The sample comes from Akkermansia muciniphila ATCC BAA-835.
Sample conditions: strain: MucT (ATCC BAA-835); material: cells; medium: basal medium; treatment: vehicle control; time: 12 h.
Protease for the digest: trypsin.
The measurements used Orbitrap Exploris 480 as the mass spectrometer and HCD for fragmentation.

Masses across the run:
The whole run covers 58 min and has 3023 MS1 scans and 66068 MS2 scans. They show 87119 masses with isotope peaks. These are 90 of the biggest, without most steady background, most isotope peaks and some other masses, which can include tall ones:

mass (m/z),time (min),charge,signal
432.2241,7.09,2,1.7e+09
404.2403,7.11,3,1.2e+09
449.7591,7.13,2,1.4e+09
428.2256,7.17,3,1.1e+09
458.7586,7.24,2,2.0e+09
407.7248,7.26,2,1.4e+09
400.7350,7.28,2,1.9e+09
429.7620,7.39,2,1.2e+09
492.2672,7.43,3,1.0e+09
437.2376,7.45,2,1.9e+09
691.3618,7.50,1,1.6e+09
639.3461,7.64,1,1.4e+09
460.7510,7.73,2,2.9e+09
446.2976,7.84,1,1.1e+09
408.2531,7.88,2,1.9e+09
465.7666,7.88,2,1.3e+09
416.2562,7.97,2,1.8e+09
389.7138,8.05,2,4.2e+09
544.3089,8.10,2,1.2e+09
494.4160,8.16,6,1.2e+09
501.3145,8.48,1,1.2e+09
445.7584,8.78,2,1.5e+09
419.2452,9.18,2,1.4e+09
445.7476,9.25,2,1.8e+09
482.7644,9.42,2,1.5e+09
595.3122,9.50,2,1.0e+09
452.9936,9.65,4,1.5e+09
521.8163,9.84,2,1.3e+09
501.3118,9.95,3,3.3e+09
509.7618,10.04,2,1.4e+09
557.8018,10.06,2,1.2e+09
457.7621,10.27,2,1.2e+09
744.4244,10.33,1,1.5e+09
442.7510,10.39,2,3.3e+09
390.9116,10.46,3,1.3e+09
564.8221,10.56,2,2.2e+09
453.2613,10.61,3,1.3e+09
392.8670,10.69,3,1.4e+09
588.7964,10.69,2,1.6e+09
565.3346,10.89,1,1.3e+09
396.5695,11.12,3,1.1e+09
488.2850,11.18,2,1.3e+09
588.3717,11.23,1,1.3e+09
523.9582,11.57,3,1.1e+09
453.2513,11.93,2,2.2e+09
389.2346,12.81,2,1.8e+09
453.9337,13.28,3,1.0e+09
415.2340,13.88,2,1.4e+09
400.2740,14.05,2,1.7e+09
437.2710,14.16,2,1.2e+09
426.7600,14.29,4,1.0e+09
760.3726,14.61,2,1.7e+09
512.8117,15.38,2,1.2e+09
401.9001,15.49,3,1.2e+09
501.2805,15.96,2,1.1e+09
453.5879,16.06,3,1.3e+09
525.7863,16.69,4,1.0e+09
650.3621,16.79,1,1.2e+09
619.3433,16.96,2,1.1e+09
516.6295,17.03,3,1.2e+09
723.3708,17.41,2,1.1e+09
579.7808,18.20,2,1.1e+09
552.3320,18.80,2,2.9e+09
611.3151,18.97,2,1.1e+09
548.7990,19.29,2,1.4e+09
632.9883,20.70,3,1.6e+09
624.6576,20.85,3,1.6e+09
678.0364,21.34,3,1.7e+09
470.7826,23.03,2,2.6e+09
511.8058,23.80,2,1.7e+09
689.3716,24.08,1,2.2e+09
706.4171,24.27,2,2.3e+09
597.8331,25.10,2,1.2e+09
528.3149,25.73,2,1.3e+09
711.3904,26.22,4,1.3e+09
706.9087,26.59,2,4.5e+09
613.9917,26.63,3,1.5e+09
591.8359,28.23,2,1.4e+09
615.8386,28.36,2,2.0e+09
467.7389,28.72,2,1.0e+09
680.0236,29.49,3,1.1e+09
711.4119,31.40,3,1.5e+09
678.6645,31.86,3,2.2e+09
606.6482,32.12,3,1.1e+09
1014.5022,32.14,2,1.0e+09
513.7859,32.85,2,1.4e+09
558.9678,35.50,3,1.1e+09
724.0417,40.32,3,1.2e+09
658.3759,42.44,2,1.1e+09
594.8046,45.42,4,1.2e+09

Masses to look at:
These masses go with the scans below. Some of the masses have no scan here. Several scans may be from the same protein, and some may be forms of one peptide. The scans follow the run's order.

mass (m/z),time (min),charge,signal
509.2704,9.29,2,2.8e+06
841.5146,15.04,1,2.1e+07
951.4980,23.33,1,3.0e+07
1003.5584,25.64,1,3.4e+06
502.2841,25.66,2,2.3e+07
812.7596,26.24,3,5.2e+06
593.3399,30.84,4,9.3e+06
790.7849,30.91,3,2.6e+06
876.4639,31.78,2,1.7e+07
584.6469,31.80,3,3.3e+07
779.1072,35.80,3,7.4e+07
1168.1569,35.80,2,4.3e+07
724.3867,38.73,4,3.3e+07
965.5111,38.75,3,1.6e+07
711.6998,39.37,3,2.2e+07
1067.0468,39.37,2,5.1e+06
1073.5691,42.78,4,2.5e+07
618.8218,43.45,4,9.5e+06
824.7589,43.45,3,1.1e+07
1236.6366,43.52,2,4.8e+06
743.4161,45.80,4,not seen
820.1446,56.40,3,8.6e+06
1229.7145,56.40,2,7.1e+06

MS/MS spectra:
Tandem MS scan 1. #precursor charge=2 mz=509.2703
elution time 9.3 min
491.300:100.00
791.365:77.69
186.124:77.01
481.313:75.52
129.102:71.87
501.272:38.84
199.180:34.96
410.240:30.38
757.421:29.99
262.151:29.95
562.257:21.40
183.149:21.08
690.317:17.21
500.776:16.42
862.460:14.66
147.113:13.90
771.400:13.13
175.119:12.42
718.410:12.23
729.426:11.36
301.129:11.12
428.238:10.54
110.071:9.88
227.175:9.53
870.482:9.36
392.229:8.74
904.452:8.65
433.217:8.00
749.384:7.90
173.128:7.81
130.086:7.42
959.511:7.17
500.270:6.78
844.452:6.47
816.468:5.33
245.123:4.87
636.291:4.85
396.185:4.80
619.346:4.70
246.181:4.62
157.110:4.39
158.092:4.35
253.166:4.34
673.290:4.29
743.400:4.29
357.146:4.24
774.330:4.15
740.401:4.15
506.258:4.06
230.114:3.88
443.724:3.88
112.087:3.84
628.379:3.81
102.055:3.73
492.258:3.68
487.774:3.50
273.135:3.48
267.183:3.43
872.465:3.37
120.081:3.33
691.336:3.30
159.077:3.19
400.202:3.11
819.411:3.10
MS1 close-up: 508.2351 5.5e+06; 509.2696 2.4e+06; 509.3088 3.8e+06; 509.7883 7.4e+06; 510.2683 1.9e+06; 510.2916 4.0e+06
Suggested sequence: LITQENSGR
Est. probability: 0.98
Source protein: Glycosyl transferase family 2 (Amuc_0941, B2UQN8)
Identified fragments: imm E 102.055, imm R-17 112.087, y1-18 157.110, y1-17 158.092, y1 175.119, a2 199.180, b2 227.175, y7(2+) 396.185, y4 433.217, y8-18(2+) 443.724, prec-18(2+) 500.270, y5 562.257, y6-17 673.290, y6 690.317, y7 791.365, y8 904.452

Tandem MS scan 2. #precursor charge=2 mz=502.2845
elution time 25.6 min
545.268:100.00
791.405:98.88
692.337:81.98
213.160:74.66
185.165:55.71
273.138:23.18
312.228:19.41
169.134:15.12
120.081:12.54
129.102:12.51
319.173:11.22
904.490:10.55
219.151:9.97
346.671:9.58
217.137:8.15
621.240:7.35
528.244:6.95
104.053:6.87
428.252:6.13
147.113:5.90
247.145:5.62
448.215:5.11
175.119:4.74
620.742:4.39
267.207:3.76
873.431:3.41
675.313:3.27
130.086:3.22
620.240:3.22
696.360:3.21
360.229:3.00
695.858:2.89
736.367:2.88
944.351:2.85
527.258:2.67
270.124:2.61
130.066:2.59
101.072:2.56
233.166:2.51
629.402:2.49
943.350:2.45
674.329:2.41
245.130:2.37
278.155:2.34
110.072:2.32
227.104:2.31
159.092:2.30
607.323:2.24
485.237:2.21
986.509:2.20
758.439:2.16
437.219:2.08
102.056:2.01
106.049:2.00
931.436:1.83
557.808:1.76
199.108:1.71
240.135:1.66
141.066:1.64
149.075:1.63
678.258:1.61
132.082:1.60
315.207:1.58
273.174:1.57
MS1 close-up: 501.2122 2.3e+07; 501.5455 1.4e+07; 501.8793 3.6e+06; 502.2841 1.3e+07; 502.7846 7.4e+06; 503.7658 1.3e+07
Suggested sequence: VLVFPEGSR
Est. probability: 0.99
Source protein: Phospholipid/glycerol acyltransferase (Amuc_0595, B2UPF5)
Identified fragments: imm E 102.056, imm F 120.081, y1 175.119, a2 185.165, int PE-28 199.108, b2 213.160, int VF-28 219.151, int PE 227.104, int FP 245.130, int VF 247.145, y5(2+) 273.138, b3 312.228, y3 319.173, y6(2+) 346.671, int LVF 360.229, y4 448.215, y5-18 527.258, y5-17 528.244, y5 545.268, y6-18 674.329, y6-17 675.313, y6 692.337, y7 791.405, y8 904.490

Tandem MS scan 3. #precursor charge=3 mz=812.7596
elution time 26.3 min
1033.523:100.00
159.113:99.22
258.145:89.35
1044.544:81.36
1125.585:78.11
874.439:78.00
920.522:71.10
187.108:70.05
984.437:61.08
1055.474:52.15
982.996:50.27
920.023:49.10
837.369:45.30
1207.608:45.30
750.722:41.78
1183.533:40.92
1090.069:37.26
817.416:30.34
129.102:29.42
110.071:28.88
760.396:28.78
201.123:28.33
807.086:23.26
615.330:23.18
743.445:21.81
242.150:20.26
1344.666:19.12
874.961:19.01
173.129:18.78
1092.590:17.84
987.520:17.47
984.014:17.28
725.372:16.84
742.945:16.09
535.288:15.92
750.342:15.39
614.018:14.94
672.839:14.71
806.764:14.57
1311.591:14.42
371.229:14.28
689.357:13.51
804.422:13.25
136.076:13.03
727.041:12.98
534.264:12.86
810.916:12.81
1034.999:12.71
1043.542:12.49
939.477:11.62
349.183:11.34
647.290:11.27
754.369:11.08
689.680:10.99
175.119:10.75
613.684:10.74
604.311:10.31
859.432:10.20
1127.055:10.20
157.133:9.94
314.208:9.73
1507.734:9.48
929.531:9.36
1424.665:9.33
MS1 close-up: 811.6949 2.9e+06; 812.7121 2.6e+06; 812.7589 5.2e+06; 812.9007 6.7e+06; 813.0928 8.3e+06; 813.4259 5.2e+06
Suggested sequence: SVALTSEKLYHYGLGGPQSVSSR
Est. probability: 0.99
Source protein: Glycosyl transferase family 2 (Amuc_0941, B2UQN8)
Identified fragments: imm H 110.071, imm Y 136.076, a2 159.113, y1 175.119, b2 187.108, b3 258.145, y3 349.183, b4 371.229, y5 535.288, y12(2+) 604.311, b11(2+) 615.330, y13(2+) 672.839, b13(2+) 725.372, y20(3+) 727.041, y21(3+) 750.722, y14(2+) 754.369, y7 760.396, prec-17(3+) 807.086, y15(2+) 810.916, y8 817.416, y9 874.439, y16(2+) 874.961, b9 929.531, y17(2+) 939.477, y18(2+) 982.996, y10 987.520, y19(2+) 1033.523, y11 1044.544, y20(2+) 1090.069, b10 1092.590, y21(2+) 1125.585, y12 1207.608, y13 1344.666, y14 1507.734
Apparently also in the isolation window: TVLQQAFSTDASSNR, 2+, precursor 812.90. Ions: b2 201.123, b3 314.208, y5 534.264, y7 750.342, y8 837.369, y9 984.437, y10 1055.474, y11 1183.533, y12 1311.591

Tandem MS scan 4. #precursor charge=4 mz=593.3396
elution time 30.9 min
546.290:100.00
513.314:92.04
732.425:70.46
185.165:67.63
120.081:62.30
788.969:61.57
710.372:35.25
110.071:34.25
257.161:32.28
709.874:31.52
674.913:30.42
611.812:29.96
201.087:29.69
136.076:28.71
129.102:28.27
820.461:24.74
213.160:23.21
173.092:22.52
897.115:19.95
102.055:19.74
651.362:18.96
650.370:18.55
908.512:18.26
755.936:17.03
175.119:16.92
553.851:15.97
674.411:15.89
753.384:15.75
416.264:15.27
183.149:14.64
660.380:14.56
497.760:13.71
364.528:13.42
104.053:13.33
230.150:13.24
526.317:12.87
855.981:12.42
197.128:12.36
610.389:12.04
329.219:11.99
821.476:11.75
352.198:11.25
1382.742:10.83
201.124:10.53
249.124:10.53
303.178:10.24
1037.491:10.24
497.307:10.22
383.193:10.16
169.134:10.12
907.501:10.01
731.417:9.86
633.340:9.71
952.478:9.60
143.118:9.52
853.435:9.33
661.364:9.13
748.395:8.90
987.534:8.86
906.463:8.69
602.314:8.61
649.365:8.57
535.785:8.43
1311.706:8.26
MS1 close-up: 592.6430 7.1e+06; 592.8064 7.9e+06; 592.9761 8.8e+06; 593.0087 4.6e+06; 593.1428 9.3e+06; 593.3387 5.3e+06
Suggested sequence: TKVPVQPLRISGAYEAFPIGAR
Est. probability: 0.99
Source protein: Phospholipid/glycerol acyltransferase (Amuc_0595, B2UPF5)
Identified fragments: imm E 102.055, imm F 120.081, imm Y 136.076, y1 175.119, b2 230.150, y5(2+) 257.161, y3 303.178, b3 329.219, y4 416.264, y5 513.314, b11(2+) 610.389, y6 660.380, b13(2+) 674.411, y7 731.417, b14(2+) 755.936, b15(2+) 820.461, b16(2+) 855.981

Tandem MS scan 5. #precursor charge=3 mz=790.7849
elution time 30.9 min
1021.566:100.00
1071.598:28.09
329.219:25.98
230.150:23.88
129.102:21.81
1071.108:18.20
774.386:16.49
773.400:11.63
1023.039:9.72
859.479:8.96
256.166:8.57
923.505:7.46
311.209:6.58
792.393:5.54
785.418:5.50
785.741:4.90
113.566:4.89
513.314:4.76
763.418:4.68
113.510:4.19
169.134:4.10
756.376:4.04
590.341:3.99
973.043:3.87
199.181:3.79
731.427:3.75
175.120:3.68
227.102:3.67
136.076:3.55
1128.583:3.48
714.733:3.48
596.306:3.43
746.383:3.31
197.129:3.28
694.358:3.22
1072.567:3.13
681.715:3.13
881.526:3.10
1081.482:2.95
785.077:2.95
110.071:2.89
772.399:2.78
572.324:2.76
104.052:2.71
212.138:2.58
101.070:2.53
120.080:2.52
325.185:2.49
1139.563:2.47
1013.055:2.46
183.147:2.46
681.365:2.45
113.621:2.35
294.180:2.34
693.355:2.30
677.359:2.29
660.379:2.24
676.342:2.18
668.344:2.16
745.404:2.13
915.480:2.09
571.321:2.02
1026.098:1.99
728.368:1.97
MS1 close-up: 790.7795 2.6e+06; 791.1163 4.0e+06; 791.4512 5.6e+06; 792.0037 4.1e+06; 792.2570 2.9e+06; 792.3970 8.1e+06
The same neutral mass as scan 4, in a different charge state and at about the same time. The peaks in common include that scan's b2, b3, y1, y5, y6 and y7.
Suggested sequence: TKVPVQPLRISGAYEAFPIGAR
Est. probability: 0.90
Source protein: Phospholipid/glycerol acyltransferase (Amuc_0595, B2UPF5)
Identified fragments: imm Q 101.070, imm F 120.080, imm Y 136.076, int VP-28 169.134, y1 175.120, int VP 197.129, b2-18 212.138, b2 230.150, b3-18 311.209, int PVQ 325.185, b3 329.219, y5 513.314, y6 660.379, y13(2+) 676.342, y7 731.427, y14-18(2+) 745.404, y16(2+) 859.479, y17(2+) 923.505, y18(2+) 973.043, y19-17(2+) 1013.055, y19(2+) 1021.566, y20(2+) 1071.108

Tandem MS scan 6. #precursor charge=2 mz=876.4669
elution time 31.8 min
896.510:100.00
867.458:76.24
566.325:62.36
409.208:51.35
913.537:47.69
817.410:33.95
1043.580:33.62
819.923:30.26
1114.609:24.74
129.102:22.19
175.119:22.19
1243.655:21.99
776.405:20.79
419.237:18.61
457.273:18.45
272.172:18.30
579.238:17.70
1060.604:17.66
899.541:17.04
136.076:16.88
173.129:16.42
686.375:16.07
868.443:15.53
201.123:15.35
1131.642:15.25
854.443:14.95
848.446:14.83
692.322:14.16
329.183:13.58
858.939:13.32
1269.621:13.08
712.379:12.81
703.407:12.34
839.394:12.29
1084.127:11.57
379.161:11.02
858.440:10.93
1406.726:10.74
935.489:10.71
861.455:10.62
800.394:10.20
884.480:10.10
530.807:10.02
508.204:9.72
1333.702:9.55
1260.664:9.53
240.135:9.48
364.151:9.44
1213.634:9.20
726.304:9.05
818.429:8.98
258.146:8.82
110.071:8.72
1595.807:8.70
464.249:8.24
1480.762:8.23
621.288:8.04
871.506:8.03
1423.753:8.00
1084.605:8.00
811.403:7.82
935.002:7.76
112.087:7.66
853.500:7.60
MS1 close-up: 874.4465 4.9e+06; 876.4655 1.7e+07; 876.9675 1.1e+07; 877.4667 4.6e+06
Suggested sequence: ISGAYEAFPIGARFPR
Est. probability: 0.99
Source protein: Phospholipid/glycerol acyltransferase (Amuc_0595, B2UPF5)
Identified fragments: imm R-17 112.087, imm Y 136.076, a2 173.129, y1 175.119, b2 201.123, b3-18 240.135, b3 258.146, y2 272.172, b4 329.183, int AYE 364.151, int SGAY 379.161, y3 419.237, y8(2+) 457.273, y9(2+) 530.807, y10(2+) 566.325, b6 621.288, y6-17 686.375, b7 692.322, y6 703.407, y12(2+) 712.379, y14(2+) 776.405, y15-17(2+) 811.403, y15(2+) 819.923, b8 839.394, prec-18(2+) 867.458, y8-17 896.510, y8 913.537, y9-17 1043.580, y9 1060.604, y10-17 1114.609, y10 1131.642, y11-17 1243.655, b13 1333.702, y12-17 1406.726, y12 1423.753, b14 1480.762

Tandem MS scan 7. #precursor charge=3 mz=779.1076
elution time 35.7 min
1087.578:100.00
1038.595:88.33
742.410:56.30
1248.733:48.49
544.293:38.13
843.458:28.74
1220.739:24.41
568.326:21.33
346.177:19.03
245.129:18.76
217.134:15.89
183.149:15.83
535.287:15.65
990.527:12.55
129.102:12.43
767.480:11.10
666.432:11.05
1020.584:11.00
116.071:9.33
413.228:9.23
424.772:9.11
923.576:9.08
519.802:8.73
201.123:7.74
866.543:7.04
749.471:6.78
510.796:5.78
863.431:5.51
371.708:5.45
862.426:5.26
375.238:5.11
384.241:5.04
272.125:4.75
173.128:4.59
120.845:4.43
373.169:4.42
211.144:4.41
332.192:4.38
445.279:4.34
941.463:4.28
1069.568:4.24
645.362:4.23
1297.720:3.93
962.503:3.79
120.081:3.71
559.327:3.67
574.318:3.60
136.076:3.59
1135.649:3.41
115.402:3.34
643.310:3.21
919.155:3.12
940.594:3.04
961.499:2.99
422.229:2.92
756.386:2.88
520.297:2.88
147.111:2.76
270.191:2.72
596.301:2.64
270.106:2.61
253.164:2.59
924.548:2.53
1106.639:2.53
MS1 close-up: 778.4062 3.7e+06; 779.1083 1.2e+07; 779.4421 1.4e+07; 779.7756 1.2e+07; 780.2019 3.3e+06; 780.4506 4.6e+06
Suggested sequence: LRPVTVTVGDPIPFTPAELNAK
Est. probability: 0.99
Source protein: Phospholipid/glycerol acyltransferase (Amuc_0595, B2UPF5)
Identified fragments: imm F 120.081, y1-18 129.102, y1 147.111, int PI-28 183.149, y2-17 201.123, int PI 211.144, int PF-28 217.134, int PF 245.129, b2-17 253.164, int GDP 270.106, b2 270.191, int VGD 272.125, y3 332.192, int PFT 346.177, y7(2+) 371.708, int TVGD 373.169, b7-18(2+) 375.238, b7(2+) 384.241, y8-18(2+) 413.228, y8(2+) 422.229, b8-18(2+) 424.772, y4 445.279, b10-18(2+) 510.796, b10(2+) 519.802, y10-18(2+) 535.287, y10(2+) 544.293, b11-18(2+) 559.327, b11(2+) 568.326, y5 574.318, int PAELNA 596.301, int PFTPAE 643.310, y6 645.362, b6 666.432, y7 742.410, b7-18 749.471, b7 767.480, y8 843.458, b8 866.543, b9 923.576, y9 990.527, b10-18 1020.584, b10 1038.595, y10-18 1069.568, y10 1087.578, b11 1135.649, a12 1220.739, b12 1248.733, y12 1297.720

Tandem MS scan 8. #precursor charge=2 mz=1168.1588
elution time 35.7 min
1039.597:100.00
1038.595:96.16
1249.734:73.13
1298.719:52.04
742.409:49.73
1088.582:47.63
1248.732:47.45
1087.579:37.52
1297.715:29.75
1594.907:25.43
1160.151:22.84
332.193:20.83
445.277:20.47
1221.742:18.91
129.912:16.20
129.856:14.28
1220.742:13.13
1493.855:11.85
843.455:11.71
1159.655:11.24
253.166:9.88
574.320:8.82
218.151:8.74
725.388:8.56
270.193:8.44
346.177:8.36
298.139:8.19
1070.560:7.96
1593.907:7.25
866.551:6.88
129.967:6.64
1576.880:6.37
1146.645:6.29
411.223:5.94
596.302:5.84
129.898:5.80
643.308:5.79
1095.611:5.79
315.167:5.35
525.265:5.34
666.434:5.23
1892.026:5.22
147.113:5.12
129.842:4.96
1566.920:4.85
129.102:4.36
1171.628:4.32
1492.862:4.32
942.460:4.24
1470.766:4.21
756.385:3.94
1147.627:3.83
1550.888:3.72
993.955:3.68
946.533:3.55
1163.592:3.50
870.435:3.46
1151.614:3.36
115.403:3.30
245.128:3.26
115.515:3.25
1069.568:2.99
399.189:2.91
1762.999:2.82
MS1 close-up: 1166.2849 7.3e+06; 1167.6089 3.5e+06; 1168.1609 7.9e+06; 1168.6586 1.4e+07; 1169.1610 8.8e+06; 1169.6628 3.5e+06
The same neutral mass as scan 7, at another charge and at about the same time. Shared peaks include that scan's y1, y3, y4, y5, y7, y8, y10 and y12.
Suggested sequence: LRPVTVTVGDPIPFTPAELNAK
Est. probability: 0.99
Source protein: Phospholipid/glycerol acyltransferase (Amuc_0595, B2UPF5)
Identified fragments: y1-18 129.102, y1 147.113, y2 218.151, int PF 245.128, b2-17 253.166, b2 270.193, int PAE 298.139, y3-17 315.167, y3 332.193, int PFT 346.177, int TPAE 399.189, int PAEL 411.223, y4 445.277, int PAELN 525.265, y5 574.320, int PAELNA 596.302, int PFTPAE 643.308, b6 666.434, y7-17 725.388, y7 742.409, y8 843.455, b8 866.551, b10 1038.595, b10 13C 1039.597, y10-18 1069.568, y10-17 1070.560, y10 1087.579, y10 13C 1088.582, a12 1220.742, a12 13C 1221.742, b12 1248.732, y12 1297.715, b14 1492.862, b15-17 1576.880, b15 1593.907

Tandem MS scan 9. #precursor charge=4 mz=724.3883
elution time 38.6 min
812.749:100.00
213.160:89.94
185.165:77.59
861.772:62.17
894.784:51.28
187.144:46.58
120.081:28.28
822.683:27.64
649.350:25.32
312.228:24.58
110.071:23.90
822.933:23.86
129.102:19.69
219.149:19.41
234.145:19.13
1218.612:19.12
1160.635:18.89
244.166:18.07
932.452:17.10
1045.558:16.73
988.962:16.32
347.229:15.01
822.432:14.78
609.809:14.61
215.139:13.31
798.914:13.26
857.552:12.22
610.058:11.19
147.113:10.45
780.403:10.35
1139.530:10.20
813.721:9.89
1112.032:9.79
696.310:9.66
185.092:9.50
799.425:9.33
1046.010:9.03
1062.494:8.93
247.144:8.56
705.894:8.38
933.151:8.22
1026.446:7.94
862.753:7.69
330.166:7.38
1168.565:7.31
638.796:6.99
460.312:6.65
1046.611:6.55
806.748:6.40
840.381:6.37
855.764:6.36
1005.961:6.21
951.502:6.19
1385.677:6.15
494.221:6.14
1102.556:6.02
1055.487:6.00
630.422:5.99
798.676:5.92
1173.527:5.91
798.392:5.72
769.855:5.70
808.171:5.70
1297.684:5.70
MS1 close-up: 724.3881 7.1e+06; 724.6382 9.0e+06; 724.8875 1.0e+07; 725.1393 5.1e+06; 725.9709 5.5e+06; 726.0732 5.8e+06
Relative to scan 2, this peptide measures about 1890.97 Da heavier. The peaks in common include scan 2's b2 and b3. Shifted by that mass, divided by the ion's charge: scan 2's y5(2+) to 1218.612 (y24(2+) here).
Suggested sequence: VLVFPEGSRTPDGEIHDGMGGIGLILSK
Est. probability: 0.90
Source protein: Phospholipid/glycerol acyltransferase (Amuc_0595, B2UPF5)
Identified fragments: imm H 110.071, imm F 120.081, y1-18 129.102, y1 147.113, a2 185.165, b2 213.160, int VF-28 219.149, y2 234.145, int VF 247.144, b3 312.228, y3 347.229, y4 460.312, y6 630.422, y13(2+) 649.350, y14(2+) 705.894, y23(3+) 780.403, y16(2+) 798.914, b15(2+) 799.425, y24(3+) 812.749, y9 857.552, y25(3+) 861.772, y26(3+) 894.784, y12 1160.635, y24(2+) 1218.612, y13 1297.684

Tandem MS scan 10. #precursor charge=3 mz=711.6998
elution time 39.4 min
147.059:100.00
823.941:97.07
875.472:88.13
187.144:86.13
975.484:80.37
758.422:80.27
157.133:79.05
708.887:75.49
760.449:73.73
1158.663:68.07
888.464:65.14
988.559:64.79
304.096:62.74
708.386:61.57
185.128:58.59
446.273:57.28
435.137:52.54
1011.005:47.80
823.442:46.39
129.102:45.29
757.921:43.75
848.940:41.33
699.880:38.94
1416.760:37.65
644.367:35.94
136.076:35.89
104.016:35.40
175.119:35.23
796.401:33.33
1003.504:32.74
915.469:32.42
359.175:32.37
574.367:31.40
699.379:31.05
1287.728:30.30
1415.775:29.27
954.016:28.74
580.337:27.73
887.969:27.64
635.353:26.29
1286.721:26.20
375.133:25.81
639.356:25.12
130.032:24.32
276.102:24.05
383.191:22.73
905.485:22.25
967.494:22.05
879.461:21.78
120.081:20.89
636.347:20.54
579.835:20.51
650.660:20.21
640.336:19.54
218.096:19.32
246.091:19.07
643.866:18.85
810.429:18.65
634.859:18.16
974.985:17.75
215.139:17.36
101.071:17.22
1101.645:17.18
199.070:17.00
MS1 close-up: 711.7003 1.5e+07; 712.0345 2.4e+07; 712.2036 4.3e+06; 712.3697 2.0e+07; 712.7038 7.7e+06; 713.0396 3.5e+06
Suggested sequence: KAETRPASYYAVFEMLTR
Est. probability: 0.60
Source protein: Glycosyl transferase family 2 (Amuc_0941, B2UQN8), if the peptide is right
Identified fragments: imm F 120.081, imm Y 136.076, y1 175.119, y6 796.401, b8-18 823.442, y16(2+) 967.494

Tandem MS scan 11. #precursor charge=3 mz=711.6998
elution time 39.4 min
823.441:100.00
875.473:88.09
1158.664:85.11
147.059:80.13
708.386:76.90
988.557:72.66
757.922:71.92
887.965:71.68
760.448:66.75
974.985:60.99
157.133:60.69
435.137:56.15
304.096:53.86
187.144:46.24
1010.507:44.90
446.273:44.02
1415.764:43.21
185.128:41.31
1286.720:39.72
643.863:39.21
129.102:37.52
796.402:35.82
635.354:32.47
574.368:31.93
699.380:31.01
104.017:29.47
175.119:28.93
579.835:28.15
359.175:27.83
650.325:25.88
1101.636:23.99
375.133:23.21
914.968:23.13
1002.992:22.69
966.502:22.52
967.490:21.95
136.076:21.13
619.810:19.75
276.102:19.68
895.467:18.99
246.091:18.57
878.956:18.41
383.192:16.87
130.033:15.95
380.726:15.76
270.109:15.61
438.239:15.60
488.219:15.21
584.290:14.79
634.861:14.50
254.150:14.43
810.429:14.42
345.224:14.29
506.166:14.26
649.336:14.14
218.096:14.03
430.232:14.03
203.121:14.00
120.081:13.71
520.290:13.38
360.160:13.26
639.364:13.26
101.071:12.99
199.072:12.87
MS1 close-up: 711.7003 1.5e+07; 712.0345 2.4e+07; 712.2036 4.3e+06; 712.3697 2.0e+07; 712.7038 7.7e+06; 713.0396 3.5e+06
Suggested sequence: KAETRPASYYAVFEMLTR
Est. probability: 0.99
Source protein: Glycosyl transferase family 2 (Amuc_0941, B2UQN8)
Identified fragments: imm F 120.081, imm Y 136.076, y1 175.119, b4 430.232, y4 520.290, b10(2+) 584.290, b11(2+) 619.810, y5 649.336, y6 796.402, b8-18 823.441, y7 895.467, y8 966.502, y16(2+) 967.490, y17(2+) 1002.992

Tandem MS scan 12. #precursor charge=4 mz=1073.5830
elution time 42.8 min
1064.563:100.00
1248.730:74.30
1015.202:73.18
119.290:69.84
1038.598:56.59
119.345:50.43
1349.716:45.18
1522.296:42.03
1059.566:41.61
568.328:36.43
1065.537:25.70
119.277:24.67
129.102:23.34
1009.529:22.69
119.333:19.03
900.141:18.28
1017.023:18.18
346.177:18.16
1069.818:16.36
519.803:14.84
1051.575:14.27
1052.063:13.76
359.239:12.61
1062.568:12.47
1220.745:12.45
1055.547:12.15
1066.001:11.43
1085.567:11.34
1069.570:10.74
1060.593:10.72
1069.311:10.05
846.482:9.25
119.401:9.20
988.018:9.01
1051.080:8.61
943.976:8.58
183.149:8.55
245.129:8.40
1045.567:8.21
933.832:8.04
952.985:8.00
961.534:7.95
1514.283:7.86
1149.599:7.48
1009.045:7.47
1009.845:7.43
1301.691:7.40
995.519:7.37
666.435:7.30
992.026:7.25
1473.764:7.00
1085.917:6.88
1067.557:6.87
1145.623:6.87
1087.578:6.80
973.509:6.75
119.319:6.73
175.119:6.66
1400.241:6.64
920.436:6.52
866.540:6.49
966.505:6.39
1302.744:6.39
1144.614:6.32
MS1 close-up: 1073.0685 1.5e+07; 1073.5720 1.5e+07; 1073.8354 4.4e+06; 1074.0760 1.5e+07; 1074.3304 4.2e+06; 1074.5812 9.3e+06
Against scan 8, the neutral mass is about 1956.00 Da heavier. Shared peaks include that scan's b6, b8, b10 and b12.
Suggested sequence: LRPVTVTVGDPIPFTPAELNAKGKDAYQHLTDKIMDAIR
Est. probability: 0.90
Source protein: Phospholipid/glycerol acyltransferase (Amuc_0595, B2UPF5)
Identified fragments: y1 175.119, int PF 245.129, int PFT 346.177, y3 359.239, b10(2+) 519.803, b11(2+) 568.328, b6 666.435, y7 846.482, b8 866.540, y24(3+) 900.141, y25(3+) 933.832, y17(2+) 988.018, y27(3+) 1015.202, b10 1038.598, b20-17(2+) 1051.080, b20-17(2+) 13C 1051.575, y18(2+) 1052.063, b20(2+) 1059.566, y9 1062.568, prec-17(4+) 1069.311, prec-17(4+) 13C 1069.570, prec-17(4+) 13C2 1069.818, y19(2+) 1087.578, y20(2+) 1144.614, a12 1220.745, b12 1248.730, y24(2+) 1349.716, y25(2+) 1400.241, y26(2+) 1473.764, y27(2+) 1522.296

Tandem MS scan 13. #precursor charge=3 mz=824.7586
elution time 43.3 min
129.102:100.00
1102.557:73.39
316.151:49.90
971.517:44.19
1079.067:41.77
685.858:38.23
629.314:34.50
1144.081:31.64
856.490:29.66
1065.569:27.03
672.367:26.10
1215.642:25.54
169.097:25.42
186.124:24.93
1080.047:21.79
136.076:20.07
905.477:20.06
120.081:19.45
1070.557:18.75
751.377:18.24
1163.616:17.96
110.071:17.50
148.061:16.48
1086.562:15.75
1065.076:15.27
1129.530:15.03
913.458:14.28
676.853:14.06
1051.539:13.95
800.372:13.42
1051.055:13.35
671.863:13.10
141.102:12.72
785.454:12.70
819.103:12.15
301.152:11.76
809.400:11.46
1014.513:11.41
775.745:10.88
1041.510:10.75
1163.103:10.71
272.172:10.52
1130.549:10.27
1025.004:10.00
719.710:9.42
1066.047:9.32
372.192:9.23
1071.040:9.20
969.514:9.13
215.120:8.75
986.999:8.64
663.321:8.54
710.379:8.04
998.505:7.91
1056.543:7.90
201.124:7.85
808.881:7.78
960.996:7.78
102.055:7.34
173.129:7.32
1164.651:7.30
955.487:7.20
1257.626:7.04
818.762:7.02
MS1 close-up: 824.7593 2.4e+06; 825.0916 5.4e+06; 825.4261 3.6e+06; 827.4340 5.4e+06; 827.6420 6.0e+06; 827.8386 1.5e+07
Suggested sequence: GKDAYQHLTDKIMDAIRSLPAE
Est. probability: 0.99
Source protein: Phospholipid/glycerol acyltransferase (Amuc_0595, B2UPF5)
Identified fragments: imm E 102.055, imm H 110.071, imm Y 136.076, y1 148.061, b2-17 169.097, int SL-28 173.129, b2 186.124, int SL 201.124, b3 301.152, y3 316.151, b4 372.192, b11(2+) 629.314, b6 663.321, y6 672.367, b12-18(2+) 676.853, b12(2+) 685.858, b13(2+) 751.377, y7 785.454, b7 800.372, b14(2+) 808.881, prec-18(3+) 818.762, prec-18(3+) 13C 819.103, y8 856.490, y16(2+) 905.477, b8 913.458, y17-17(2+) 960.996, y17(2+) 969.514, y9 971.517, b9 1014.513, y18(2+) 1051.055, b19-17(2+) 1070.557, b19(2+) 1079.067, y19(2+) 1086.562, y10 1102.557, b10 1129.530, y20(2+) 1144.081, b21(2+) 1163.103, y11 1215.642, b11 1257.626

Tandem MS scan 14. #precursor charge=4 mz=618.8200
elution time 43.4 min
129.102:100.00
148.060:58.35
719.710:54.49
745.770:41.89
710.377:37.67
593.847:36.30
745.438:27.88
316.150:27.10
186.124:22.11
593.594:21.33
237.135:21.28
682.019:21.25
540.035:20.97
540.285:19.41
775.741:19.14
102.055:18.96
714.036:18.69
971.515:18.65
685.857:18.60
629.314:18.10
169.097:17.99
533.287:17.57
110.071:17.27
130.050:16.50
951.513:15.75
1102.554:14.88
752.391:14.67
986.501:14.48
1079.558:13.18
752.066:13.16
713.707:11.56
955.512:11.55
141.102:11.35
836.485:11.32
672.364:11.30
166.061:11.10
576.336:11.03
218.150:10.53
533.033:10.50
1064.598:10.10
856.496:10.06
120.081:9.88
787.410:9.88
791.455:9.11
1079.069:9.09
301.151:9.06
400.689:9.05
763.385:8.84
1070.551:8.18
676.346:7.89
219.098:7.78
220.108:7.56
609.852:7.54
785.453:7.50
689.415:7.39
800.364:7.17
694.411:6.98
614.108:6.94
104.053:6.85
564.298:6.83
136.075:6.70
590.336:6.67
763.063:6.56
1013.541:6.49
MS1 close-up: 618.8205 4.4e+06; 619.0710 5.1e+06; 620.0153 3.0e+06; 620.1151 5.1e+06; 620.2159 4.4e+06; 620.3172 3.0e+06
The same neutral mass as scan 13, in a different charge state and at about the same time. Shared peaks include that scan's b19(2+), y1, y3, y6, y7, y8, y9 and y10.
Suggested sequence: GKDAYQHLTDKIMDAIRSLPAE
Est. probability: 0.99
Source protein: Phospholipid/glycerol acyltransferase (Amuc_0595, B2UPF5)
Identified fragments: imm E 102.055, imm M 104.053, imm H 110.071, y1-18 130.050, imm Y 136.075, y1 148.060, b2-17 169.097, b2 186.124, y2 219.098, b3 301.151, y3 316.150, b7(2+) 400.689, b11(2+) 629.314, y6 672.364, b18(3+) 682.019, b12(2+) 685.857, b19(3+) 719.710, b20(3+) 752.066, y20(3+) 763.063, b21(3+) 775.741, y7 785.453, b7 800.364, y8 856.496, y9 971.515, b19-17(2+) 1070.551, b19(2+) 1079.069, y10 1102.554

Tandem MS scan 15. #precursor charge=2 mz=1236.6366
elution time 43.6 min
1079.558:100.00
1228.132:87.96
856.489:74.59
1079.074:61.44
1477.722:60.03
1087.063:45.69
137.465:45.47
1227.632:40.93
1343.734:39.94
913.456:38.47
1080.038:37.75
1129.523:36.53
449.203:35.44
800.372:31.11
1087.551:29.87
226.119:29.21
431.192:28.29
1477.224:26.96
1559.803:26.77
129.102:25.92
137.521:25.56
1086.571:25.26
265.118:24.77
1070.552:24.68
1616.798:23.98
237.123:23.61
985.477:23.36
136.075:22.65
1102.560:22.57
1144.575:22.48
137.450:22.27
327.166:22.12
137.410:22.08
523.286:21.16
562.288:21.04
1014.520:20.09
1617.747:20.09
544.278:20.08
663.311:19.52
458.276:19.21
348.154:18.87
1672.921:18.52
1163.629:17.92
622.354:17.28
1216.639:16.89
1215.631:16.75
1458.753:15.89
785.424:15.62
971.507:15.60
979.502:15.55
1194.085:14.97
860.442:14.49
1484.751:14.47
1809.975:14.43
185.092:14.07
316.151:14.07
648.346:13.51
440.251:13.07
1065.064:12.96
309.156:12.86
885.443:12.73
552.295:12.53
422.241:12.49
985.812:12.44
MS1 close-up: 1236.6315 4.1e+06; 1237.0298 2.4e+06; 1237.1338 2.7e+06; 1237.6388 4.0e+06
The same neutral mass as scan 13, at another charge and at about the same time. Recurring here: that scan's b10, b19(2+), y3, y8, y9, y10, y11 and y19(2+).
Suggested sequence: GKDAYQHLTDKIMDAIRSLPAE
Est. probability: 0.98
Source protein: Phospholipid/glycerol acyltransferase (Amuc_0595, B2UPF5)
Identified fragments: imm Y 136.075, y3 316.151, b6 663.311, b7 800.372, y8 856.489, b8 913.456, y9 971.507, b9 1014.520, b19-17(2+) 1070.552, b19(2+) 1079.074, y19(2+) 1086.571, y19(2+) 13C 1087.063, y10 1102.560, b10 1129.523, y11 1215.631, y11 13C 1216.639, prec-18(2+) 1227.632, prec-17(2+) 1228.132, y12 1343.734, y13 1458.753, y14 1559.803, b14 1616.798, y15 1672.921, y16 1809.975

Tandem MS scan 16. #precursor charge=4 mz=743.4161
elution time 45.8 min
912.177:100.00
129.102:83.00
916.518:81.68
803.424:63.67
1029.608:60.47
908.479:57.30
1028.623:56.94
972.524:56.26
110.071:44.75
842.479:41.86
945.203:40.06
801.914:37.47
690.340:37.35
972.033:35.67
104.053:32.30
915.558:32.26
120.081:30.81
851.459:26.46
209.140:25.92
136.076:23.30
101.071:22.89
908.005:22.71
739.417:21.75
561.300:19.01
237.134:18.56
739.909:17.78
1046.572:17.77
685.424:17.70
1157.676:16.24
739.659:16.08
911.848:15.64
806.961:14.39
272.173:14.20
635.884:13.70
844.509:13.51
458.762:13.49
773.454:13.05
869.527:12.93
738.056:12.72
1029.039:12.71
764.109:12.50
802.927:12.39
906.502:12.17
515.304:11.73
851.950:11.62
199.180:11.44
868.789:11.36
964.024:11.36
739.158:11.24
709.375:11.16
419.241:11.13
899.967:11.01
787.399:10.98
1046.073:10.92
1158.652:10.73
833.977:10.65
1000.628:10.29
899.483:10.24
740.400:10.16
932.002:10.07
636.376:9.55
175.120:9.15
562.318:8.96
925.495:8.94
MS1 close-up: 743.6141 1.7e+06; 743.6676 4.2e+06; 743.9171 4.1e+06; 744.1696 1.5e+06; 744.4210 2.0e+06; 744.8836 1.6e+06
Suggested sequence: unassigned

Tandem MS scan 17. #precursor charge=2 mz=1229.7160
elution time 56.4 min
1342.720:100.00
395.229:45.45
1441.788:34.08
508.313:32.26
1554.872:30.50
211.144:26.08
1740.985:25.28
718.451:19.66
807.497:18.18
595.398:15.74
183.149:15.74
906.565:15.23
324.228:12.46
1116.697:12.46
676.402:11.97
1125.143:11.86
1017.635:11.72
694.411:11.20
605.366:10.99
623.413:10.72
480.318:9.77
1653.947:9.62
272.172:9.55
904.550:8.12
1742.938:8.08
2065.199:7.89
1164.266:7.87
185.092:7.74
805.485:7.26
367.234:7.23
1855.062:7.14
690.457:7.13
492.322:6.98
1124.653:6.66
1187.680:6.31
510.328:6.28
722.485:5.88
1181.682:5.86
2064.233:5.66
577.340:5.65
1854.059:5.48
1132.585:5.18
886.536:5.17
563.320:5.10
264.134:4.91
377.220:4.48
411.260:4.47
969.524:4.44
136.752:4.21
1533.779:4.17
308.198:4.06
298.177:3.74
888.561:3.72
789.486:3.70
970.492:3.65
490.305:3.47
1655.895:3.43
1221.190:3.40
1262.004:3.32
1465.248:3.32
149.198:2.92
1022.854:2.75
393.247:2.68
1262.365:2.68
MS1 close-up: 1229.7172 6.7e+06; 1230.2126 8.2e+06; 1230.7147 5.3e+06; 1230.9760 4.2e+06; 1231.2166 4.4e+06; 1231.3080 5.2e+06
Suggested sequence: PLPSPLISVIVPIYNMEPLLPR
Est. probability: 0.98
Source protein: Glycosyl transferase family 2 (Amuc_0941, B2UQN8)
Identified fragments: a2 183.149, int PS 185.092, b2 211.144, y2 272.172, int LPS 298.177, b3 308.198, int PLI 324.228, a4 367.234, b4-18 377.220, b4 395.229, int SPLI 411.260, int PSPLI 508.313, int PLISV 510.328, y5 595.398, b6 605.366, int PLISVI 623.413, a7 690.457, b7 718.451, b8 805.485, b9-18 886.536, b9 904.550, y8 969.524, b10 1017.635, b11 1116.697, y20(2+) 1124.653, y9 1132.585, prec-17(2+) 1221.190, y11 1342.720, y12 1441.788, y13 1554.872, y14 1653.947, y15 1740.985, y16 1854.059, y16 13C 1855.062

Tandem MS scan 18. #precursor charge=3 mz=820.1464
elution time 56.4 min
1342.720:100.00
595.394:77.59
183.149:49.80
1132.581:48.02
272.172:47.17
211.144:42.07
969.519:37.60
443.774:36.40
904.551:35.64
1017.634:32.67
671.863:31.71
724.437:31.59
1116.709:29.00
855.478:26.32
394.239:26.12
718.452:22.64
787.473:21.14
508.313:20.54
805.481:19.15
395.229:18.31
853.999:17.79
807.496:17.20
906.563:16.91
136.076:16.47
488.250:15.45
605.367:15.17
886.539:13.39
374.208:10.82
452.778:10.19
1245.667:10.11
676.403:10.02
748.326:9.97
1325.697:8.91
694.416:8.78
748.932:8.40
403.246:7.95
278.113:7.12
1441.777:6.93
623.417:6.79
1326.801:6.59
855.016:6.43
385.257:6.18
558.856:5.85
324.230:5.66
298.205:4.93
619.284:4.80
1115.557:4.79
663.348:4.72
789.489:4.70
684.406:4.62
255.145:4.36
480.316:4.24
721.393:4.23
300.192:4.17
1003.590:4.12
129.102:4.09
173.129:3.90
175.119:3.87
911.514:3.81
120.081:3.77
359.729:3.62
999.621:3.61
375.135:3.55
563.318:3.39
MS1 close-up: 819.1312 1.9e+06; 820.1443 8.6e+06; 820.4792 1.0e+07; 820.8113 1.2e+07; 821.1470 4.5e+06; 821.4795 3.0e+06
The same neutral mass as scan 17, in a different charge state and at about the same time. Shared peaks include that scan's b10, b11, y2, y5, y8, y9, y11 and y12.
Suggested sequence: PLPSPLISVIVPIYNMEPLLPR
Est. probability: 0.99
Source protein: Glycosyl transferase family 2 (Amuc_0941, B2UQN8)
Identified fragments: imm Y 136.076, y1 175.119, a2 183.149, b2 211.144, y2-17 255.145, y2 272.172, int YN 278.113, int ISV 300.192, int PLI 324.230, int PIY 374.208, int NME 375.135, y3 385.257, b4 395.229, int PIYN 488.250, int PSPLI 508.313, y5 595.394, b6 605.367, int PLISVI 623.417, y11-17(2+) 663.348, y11(2+) 671.863, b7 718.452, y12(2+) 721.393, y6 724.437, b8-18 787.473, b8 805.481, y7 855.478, b9-18 886.539, b9 904.551, y8 969.519, b10-18 999.621, b10 1017.634, y9-17 1115.557, b11 1116.709, y9 1132.581, y10 1245.667, y11-17 1325.697, y11 1342.720, y12 1441.777

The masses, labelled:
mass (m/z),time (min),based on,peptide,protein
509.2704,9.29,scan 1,LITQENSGR,Glycosyl transferase family 2 (B2UQN8)
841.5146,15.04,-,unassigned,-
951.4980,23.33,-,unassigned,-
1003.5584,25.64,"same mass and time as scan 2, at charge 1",VLVFPEGSR,Phospholipid/glycerol acyltransferase (B2UPF5)
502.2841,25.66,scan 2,VLVFPEGSR,Phospholipid/glycerol acyltransferase (B2UPF5)
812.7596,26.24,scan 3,SVALTSEKLYHYGLGGPQSVSSR,Glycosyl transferase family 2 (B2UQN8)
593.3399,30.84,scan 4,TKVPVQPLRISGAYEAFPIGAR,Phospholipid/glycerol acyltransferase (B2UPF5)
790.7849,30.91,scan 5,TKVPVQPLRISGAYEAFPIGAR,Phospholipid/glycerol acyltransferase (B2UPF5)
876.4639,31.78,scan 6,ISGAYEAFPIGARFPR,Phospholipid/glycerol acyltransferase (B2UPF5)
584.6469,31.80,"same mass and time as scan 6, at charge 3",ISGAYEAFPIGARFPR,Phospholipid/glycerol acyltransferase (B2UPF5)
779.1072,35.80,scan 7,LRPVTVTVGDPIPFTPAELNAK,Phospholipid/glycerol acyltransferase (B2UPF5)
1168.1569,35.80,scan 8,LRPVTVTVGDPIPFTPAELNAK,Phospholipid/glycerol acyltransferase (B2UPF5)
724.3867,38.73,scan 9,VLVFPEGSRTPDGEIHDGMGGIGLILSK,Phospholipid/glycerol acyltransferase (B2UPF5)
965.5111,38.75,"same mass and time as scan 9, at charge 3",VLVFPEGSRTPDGEIHDGMGGIGLILSK,Phospholipid/glycerol acyltransferase (B2UPF5)
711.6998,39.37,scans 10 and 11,KAETRPASYYAVFEMLTR,Glycosyl transferase family 2 (B2UQN8)
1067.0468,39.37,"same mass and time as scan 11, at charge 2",KAETRPASYYAVFEMLTR,Glycosyl transferase family 2 (B2UQN8)
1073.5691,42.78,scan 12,LRPVTVTVGDPIPFTPAELNAKGKDAYQHLTDKIMDAIR,Phospholipid/glycerol acyltransferase (B2UPF5)
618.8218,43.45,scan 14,GKDAYQHLTDKIMDAIRSLPAE,Phospholipid/glycerol acyltransferase (B2UPF5)
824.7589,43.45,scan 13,GKDAYQHLTDKIMDAIRSLPAE,Phospholipid/glycerol acyltransferase (B2UPF5)
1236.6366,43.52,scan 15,GKDAYQHLTDKIMDAIRSLPAE,Phospholipid/glycerol acyltransferase (B2UPF5)
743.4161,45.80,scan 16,unassigned,-
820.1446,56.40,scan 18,PLPSPLISVIVPIYNMEPLLPR,Glycosyl transferase family 2 (B2UQN8)
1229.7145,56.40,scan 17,PLPSPLISVIVPIYNMEPLLPR,Glycosyl transferase family 2 (B2UQN8)

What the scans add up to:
- Scans 1, 3, 11, 17 and 18: 4 peptides of Glycosyl transferase family 2 (Amuc_0941, B2UQN8). These scans cover residues 2-23, 65-73, 214-236 and 239-256 of its 376 residues. Scan 10 may belong here too.
- Scans 2, 4, 5, 6, 7, 8, 9, 12, 13, 14 and 15: 7 peptides of Phospholipid/glycerol acyltransferase (Amuc_0595, B2UPF5). These scans cover residues 107-203 of its 203 residues.